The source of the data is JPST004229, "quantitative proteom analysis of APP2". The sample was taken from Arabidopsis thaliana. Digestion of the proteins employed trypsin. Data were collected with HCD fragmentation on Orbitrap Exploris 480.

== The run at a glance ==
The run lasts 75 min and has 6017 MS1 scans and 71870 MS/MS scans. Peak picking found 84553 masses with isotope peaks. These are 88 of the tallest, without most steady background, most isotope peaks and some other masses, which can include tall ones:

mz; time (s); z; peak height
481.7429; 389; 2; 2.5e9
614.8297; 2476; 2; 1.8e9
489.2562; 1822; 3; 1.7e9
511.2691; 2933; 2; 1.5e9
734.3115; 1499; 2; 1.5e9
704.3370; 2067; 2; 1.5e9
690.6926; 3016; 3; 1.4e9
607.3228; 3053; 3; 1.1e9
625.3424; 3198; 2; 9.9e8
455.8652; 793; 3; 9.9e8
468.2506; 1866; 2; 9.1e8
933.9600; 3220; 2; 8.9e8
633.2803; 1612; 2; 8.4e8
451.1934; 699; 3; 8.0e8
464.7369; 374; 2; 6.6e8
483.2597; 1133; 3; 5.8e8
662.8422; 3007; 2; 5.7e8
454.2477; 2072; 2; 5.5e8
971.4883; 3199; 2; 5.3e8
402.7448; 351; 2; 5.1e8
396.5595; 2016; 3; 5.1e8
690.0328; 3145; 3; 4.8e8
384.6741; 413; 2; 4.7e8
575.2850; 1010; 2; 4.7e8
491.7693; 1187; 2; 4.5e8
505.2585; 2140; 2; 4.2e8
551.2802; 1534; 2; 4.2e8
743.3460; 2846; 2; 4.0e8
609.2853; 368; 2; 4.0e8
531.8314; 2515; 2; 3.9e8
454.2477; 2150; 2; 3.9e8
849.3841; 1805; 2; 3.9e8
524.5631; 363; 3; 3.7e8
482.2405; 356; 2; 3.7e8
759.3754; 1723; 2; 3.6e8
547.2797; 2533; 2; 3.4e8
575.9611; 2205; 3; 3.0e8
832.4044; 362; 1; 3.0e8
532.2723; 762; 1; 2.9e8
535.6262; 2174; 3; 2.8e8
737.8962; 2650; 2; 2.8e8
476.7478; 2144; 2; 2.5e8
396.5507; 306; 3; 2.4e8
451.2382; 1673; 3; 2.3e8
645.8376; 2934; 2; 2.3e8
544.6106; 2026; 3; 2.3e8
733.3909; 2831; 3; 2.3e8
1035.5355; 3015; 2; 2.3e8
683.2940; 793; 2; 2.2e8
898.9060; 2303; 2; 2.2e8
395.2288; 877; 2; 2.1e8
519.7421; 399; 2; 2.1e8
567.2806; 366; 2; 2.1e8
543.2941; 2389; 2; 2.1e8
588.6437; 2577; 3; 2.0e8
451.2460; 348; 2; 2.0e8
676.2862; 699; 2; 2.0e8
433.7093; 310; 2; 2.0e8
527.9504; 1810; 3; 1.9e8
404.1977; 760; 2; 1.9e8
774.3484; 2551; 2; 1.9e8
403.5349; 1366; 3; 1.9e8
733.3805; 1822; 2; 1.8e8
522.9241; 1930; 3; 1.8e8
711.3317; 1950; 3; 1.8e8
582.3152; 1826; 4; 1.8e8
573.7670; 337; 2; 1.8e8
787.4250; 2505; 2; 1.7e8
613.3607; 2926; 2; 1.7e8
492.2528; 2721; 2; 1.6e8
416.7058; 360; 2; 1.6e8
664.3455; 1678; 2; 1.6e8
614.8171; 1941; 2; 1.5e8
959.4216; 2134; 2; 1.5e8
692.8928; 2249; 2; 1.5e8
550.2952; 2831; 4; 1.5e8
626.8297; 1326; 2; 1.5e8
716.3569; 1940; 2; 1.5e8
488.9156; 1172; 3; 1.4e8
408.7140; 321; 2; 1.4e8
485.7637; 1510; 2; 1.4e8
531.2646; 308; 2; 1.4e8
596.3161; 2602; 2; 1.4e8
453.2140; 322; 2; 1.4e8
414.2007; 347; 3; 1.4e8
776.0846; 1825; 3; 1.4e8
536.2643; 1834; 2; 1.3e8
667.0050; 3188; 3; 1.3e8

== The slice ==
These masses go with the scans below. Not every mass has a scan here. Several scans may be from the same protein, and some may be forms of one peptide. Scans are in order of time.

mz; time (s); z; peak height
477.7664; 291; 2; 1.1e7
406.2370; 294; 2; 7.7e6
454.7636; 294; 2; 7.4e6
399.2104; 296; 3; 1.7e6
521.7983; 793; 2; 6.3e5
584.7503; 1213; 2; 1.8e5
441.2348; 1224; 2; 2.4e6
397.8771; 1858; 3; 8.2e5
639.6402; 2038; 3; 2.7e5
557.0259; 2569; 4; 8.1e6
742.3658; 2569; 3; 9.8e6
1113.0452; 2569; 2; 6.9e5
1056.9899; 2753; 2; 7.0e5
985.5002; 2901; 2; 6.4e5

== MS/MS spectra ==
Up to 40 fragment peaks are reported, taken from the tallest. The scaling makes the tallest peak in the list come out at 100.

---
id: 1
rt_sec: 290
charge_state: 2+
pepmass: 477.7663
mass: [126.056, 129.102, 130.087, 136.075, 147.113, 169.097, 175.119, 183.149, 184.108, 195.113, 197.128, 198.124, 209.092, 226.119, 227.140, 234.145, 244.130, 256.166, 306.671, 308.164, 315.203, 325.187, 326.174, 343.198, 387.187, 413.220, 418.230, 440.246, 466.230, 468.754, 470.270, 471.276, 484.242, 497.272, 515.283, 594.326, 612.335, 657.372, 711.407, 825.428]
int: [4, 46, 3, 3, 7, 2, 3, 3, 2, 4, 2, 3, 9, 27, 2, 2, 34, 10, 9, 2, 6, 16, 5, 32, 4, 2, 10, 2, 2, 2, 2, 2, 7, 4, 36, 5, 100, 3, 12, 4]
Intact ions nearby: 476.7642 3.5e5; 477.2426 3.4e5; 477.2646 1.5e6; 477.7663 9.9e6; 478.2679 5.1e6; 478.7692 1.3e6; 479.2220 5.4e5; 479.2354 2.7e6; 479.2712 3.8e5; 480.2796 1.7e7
Peptide matches: {"DKVPPPSSK": "99%"}
Peaks accounted for: y1-H2O (129.102) | y1-NH3 (130.087) | y1 (147.113) | PP internal (195.113) | VP internal (197.128) | b2-H2O (226.119) | y2 (234.145) | b2 (244.130) | y6^2+ (306.671) | a3 (315.203) | b3-H2O (325.187) | b3-NH3 (326.174) | b3 (343.198) | y4 (418.230) | b4 (440.246) | PPPSS internal (466.230) | y5-H2O (497.272) | y5 (515.283) | y6-H2O (594.326) | y6 (612.335) | y7 (711.407)

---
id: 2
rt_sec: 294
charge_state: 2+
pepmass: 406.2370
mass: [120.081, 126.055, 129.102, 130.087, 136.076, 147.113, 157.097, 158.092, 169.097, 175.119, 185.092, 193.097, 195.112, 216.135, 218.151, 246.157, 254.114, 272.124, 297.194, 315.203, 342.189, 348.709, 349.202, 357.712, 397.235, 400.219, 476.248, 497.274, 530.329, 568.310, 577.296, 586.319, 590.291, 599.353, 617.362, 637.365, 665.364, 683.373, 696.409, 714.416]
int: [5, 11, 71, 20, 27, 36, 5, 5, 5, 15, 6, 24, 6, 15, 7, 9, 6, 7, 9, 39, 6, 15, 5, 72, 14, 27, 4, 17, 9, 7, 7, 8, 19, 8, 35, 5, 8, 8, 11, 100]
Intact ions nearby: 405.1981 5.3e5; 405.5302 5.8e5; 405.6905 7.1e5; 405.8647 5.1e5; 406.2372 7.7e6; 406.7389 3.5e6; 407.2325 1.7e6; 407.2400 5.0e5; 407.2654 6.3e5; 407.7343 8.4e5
Peptide matches: {"PPSSKPAK": "99%"}
Peaks accounted for: y1-H2O (129.102) | y1-NH3 (130.087) | y1 (147.113) | PS-CO internal (157.097) | PA internal (169.097) | PS internal (185.092) | b2 (195.112) | SK internal (216.135) | y2 (218.151) | PSS-H2O internal (254.114) | PSS internal (272.124) | y3-H2O (297.194) | y3 (315.203) | y7-H2O^2+ (348.709) | y7-NH3^2+ (349.202) | y7^2+ (357.712) | parent-H2O^2+ (397.235) | PSSK internal (400.219) | b5 (497.274) | y5 (530.329) | PSSKPA internal (568.310) | b6-NH3 (577.296) | y6-H2O (599.353) | y6 (617.362) | a7 (637.365) | b7 (665.364) | y7-H2O (696.409) | y7 (714.416)

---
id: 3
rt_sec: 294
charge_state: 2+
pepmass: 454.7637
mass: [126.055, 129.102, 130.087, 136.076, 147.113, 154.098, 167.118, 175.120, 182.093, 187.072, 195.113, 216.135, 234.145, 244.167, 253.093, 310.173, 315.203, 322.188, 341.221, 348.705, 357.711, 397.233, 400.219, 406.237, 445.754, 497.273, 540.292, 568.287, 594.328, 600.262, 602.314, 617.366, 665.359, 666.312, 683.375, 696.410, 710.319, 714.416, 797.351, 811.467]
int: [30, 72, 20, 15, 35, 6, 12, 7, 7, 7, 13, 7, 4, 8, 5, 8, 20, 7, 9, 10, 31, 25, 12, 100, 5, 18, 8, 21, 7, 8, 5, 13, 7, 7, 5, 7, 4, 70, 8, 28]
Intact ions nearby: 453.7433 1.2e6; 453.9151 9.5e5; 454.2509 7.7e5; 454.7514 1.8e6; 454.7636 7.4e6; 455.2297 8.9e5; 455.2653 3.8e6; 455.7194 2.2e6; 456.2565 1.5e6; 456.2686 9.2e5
Relative to scan 2, the neutral mass is about 97.05 Da heavier. The two peak together, so the shorter may have broken off the longer in the ion source. Recurring here: scan 2's b2, y1, y3, y6, y7 and y7^2+. Moved by the same mass: scan 2's b5 to 594.328 (b6 here).
Peptide matches: {"PPPSSKPAK": "99%"}
Peaks accounted for: y1-H2O (129.102) | y1-NH3 (130.087) | y1 (147.113) | a2 (167.118) | b2 (195.113) | SK internal (216.135) | y3 (315.203) | y7-H2O^2+ (348.705) | y7^2+ (357.711) | y8-H2O^2+ (397.233) | PSSK internal (400.219) | y8^2+ (406.237) | parent-H2O^2+ (445.754) | PPSSK internal (497.273) | b6 (594.328) | y6 (617.366) | y7-H2O (696.410) | y7 (714.416) | y8 (811.467)

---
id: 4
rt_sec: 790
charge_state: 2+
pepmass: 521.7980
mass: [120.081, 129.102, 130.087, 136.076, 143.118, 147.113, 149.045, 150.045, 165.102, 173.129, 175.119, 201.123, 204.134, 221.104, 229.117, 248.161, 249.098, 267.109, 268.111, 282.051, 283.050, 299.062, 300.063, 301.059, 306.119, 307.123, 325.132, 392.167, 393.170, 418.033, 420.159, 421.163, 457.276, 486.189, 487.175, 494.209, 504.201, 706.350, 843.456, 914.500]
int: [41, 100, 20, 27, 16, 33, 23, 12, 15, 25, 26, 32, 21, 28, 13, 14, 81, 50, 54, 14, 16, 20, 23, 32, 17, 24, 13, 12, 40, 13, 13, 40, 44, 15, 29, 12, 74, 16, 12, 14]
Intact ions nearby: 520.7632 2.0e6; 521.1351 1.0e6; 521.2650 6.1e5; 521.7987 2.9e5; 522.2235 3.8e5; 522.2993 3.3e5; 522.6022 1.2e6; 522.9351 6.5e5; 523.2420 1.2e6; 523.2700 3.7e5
Peptide matches: {"KATEGVPGVGK": "90%"}
Peaks accounted for: y1-H2O (129.102) | y1-NH3 (130.087) | y1 (147.113) | y2 (204.134) | y5 (457.276) | y9 (843.456) | y10 (914.500)

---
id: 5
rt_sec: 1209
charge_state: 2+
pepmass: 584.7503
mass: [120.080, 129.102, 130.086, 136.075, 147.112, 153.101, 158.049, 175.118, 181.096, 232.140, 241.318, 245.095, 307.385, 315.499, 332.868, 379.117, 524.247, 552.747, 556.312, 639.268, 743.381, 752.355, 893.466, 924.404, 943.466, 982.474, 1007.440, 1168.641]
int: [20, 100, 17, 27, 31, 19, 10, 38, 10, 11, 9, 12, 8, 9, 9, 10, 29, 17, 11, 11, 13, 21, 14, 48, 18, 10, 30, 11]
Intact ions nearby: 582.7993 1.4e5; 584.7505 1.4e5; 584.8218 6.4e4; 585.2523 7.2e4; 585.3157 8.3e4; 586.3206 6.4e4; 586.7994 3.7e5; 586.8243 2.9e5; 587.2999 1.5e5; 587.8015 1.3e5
Peptide matches: {"PM[+15.9949]GDIDYEGR": "98%"}
Peaks accounted for: imm. Y (136.075) | y1 (175.118) | b2-CH4SO (181.096) | y2 (232.140) | b2 (245.095) | y4 (524.247) | parent-CH4SO^2+ (552.747) | y5 (639.268) | y6 (752.355) | y8 (924.404) | y9-CH4SO (1007.440)

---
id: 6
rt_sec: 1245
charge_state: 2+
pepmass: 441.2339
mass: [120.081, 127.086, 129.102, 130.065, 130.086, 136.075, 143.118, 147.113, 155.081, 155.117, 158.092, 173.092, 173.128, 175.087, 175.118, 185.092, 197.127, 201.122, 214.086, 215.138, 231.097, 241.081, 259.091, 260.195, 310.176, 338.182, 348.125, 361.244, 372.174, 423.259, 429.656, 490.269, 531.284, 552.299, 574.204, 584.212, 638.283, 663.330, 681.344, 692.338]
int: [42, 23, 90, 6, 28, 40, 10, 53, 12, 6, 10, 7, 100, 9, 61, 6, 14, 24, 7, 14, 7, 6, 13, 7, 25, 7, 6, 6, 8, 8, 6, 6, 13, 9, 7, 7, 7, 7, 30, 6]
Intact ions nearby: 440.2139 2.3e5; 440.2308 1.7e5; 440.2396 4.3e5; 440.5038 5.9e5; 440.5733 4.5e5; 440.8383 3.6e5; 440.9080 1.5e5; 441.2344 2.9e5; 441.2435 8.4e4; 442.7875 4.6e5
Peptide matches: {"TVEEIYK": "99%"}
Peaks accounted for: y1-H2O (129.102) | y1-NH3 (130.086) | imm. Y (136.075) | y1 (147.113) | a2 (173.128) | b2 (201.122) | EE-CO internal (231.097) | EE-H2O internal (241.081) | EE internal (259.091) | y2 (310.176) | EEI internal (372.174) | y3 (423.259) | y4 (552.299) | y5-H2O (663.330) | y5 (681.344)

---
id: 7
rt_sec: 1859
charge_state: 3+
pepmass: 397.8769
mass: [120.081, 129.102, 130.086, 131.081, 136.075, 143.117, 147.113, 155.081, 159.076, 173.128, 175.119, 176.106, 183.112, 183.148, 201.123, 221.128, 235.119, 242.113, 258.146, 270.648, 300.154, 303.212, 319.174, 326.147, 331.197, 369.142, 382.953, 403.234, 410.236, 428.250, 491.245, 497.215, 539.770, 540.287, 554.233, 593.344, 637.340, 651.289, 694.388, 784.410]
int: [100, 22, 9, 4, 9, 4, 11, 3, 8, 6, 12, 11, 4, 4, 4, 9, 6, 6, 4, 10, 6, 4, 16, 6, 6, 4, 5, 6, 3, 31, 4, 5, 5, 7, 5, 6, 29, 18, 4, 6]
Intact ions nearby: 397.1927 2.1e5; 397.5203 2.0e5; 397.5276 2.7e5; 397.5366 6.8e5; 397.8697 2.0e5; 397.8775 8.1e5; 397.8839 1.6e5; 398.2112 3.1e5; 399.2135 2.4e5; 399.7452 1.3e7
Peptide matches: {"LPGPHFDPPSK": "99%"}
Peaks accounted for: imm. F (120.081) | y1-H2O (129.102) | y1-NH3 (130.086) | y1 (147.113) | PG internal (155.081) | a2 (183.148) | PH internal (235.119) | y3 (331.197) | y4-H2O (410.236) | y4 (428.250) | y9^2+ (491.245) | PHFD internal (497.215) | y10^2+ (539.770) | PGPHFD internal (651.289)

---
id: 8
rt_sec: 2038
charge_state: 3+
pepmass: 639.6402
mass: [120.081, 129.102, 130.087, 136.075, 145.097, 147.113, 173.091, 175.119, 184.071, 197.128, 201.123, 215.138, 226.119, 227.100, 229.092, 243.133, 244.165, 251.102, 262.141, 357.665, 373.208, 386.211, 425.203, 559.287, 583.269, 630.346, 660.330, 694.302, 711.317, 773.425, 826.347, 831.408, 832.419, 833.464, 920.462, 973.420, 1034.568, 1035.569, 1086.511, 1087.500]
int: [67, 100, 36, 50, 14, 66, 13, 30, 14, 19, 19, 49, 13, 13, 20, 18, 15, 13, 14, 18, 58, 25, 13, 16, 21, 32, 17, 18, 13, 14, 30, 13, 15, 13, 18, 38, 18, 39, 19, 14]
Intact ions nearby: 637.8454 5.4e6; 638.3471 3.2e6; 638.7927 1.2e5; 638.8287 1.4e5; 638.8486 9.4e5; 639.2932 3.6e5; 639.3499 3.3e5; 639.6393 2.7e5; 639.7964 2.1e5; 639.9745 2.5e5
Peptide matches: {"EKVNNM[+15.9949]VLFDQGTYDK": "99%"}
Peaks accounted for: imm. F (120.081) | y1-H2O (129.102) | y1-NH3 (130.087) | imm. Y (136.075) | y1 (147.113) | y2 (262.141) | b6-H2O^2+ (357.665) | y3 (425.203) | y5 (583.269) | y6-NH3 (694.302) | y6 (711.317) | y7 (826.347) | b7 (831.408) | y8 (973.420) | y9 (1086.511)

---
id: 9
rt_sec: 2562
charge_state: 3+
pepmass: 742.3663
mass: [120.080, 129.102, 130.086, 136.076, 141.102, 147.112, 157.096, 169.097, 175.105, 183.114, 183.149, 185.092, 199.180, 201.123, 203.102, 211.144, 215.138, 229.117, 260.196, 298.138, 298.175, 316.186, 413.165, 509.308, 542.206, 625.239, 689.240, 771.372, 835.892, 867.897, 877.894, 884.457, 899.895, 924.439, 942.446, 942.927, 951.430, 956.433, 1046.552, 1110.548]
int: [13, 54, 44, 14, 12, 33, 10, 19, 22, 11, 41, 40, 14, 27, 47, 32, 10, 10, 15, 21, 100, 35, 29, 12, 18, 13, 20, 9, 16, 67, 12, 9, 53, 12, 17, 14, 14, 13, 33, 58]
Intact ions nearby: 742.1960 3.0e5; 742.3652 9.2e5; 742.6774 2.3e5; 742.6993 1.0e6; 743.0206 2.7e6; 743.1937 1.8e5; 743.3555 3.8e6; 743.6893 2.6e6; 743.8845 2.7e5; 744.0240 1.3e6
Peptide matches: {"TTILPAEEEMPEIM[+15.9949]DSFKK": "90%"}
Peaks accounted for: imm. F (120.080) | y1-H2O (129.102) | y1-NH3 (130.086) | PA-CO internal (141.102) | y1 (147.112) | PA internal (169.097) | a2 (175.105) | LP-CO internal (183.149) | b2-H2O (185.092) | b2 (203.102) | LP internal (211.144) | TI internal (215.138) | PAE internal (298.138) | b3-H2O (298.175) | b3 (316.186) | y4 (509.308) | y6 (771.372) | y7 (884.457) | y9-CH4SO (1046.552) | y9 (1110.548)

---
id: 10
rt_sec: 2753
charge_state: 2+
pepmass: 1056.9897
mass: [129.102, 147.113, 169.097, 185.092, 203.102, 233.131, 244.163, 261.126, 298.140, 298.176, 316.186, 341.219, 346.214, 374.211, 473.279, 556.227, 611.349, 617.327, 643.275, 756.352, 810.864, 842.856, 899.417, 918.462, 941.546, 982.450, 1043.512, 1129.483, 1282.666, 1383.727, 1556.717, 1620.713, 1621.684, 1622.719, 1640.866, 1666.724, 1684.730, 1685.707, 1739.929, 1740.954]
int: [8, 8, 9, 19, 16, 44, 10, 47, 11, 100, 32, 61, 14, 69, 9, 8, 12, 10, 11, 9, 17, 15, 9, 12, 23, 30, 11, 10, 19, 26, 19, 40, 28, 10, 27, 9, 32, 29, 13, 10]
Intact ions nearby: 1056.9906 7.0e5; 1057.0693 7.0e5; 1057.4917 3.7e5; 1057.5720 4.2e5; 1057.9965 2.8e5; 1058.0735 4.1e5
Relative to scan 9, this peptide measures about 112.11 Da lighter. The peaks in common include scan 9's b2, b3 and y1.
Peptide matches: {"TTILPAEEEM[+15.9949]PEIM[+15.9949]DSFK": "90%"}
Peaks accounted for: y1-H2O (129.102) | y1 (147.113) | b2-H2O (185.092) | b2 (203.102) | PAE internal (298.140) | b3-H2O (298.176) | b3 (316.186) | PAEEE internal (556.227) | y5 (643.275) | y6 (756.352) | y14^2+ (842.856) | y15^2+ (899.417) | y8 (982.450) | y9 (1129.483) | y14-CH4SO (1620.713) | y14-H2O (1666.724) | y14 (1684.730)
Likely co-fragmented peptide: M[+15.9949]IIVGSITGNTNTLAGNVPPK [z=2] - b2 (261.126) | y3 (341.219) | b3 (374.211) | b4 (473.279) | y6 (611.349) | b6 (617.327) | y13 (1282.666) | y14 (1383.727) | y17 (1640.866) | y18 (1739.929)

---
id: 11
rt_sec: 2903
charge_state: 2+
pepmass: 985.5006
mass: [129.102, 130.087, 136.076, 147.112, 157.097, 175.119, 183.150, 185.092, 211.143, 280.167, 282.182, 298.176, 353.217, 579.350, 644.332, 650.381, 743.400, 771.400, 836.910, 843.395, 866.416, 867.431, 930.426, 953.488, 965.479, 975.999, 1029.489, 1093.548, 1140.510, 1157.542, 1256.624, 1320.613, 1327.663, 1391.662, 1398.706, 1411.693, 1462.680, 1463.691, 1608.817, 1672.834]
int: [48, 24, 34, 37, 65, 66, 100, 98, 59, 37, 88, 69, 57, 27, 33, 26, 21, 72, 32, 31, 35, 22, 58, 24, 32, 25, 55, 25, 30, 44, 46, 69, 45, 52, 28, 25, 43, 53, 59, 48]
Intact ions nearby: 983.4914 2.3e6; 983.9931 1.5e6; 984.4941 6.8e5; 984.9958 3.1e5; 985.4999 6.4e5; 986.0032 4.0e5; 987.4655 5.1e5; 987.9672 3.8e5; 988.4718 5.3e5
Peptide matches: {"SPLPIAAYQVSGEYSM[+15.9949]IK": "99%"}
Peaks accounted for: y1-H2O (129.102) | y1-NH3 (130.087) | imm. Y (136.076) | y1 (147.112) | a2 (157.097) | PL-CO internal (183.150) | b2 (185.092) | PL internal (211.143) | b3-H2O (280.167) | PIA internal (282.182) | b3 (298.176) | PIAA internal (353.217) | b6 (579.350) | b7 (650.381) | y15^2+ (836.910) | y7 (843.395) | y8 (930.426) | y9 (1029.489) | y10-CH4SO (1093.548) | y10-NH3 (1140.510) | y10 (1157.542) | y11 (1320.613) | y12 (1391.662) | y13 (1462.680) | y13 13C (1463.691) | y15-CH4SO (1608.817) | y15 (1672.834)

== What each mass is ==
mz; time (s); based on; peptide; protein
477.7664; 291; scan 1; DKVPPPSSK; RPS25B (or a close relative)
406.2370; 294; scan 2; PPSSKPAK; RPS25B (or a close relative)
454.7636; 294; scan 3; PPPSSKPAK; RPS25B (or a close relative)
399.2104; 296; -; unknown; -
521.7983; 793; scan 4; KATEGVPGVGK; hypothetical protein (A0A178WGJ4)
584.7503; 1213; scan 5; PM[+15.9949]GDIDYEGR; DNA/RNA-binding protein Alba-like domain-containing protein (A0A654EPD5)
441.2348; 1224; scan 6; TVEEIYK; GGAT2
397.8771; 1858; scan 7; LPGPHFDPPSK; hypothetical protein (A0A178WGJ4)
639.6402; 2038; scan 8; EKVNNM[+15.9949]VLFDQGTYDK; RPS25B
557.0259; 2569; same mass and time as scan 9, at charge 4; TTILPAEEEMPEIM[+15.9949]DSFKK; GGAT2
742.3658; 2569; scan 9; TTILPAEEEMPEIM[+15.9949]DSFKK; GGAT2
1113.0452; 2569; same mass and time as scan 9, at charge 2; TTILPAEEEMPEIM[+15.9949]DSFKK; GGAT2
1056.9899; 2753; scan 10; TTILPAEEEM[+15.9949]PEIM[+15.9949]DSFK; GGAT2
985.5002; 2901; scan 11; SPLPIAAYQVSGEYSM[+15.9949]IK; HEMB1

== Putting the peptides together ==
- Scans 1, 2, 3 and 8: 4 peptides of Small ribosomal subunit protein eS25y (RPS25B, Q9SIK2). These scans cover residues 6-17 and 35-50 of its 108 residues. 3 of the peptides could also come from a close relative.
- Scans 4 and 7: 2 peptides of hypothetical protein (At1g64850, A0A178WGJ4). These scans cover residues 58-68 and 126-136 of its 162 residues.
- Scans 6, 9 and 10: 3 peptides of Glutamate--glyoxylate aminotransferase 2 (GGAT2, Q9S7E9). These scans cover residues 313-319 and 445-463 of its 481 residues.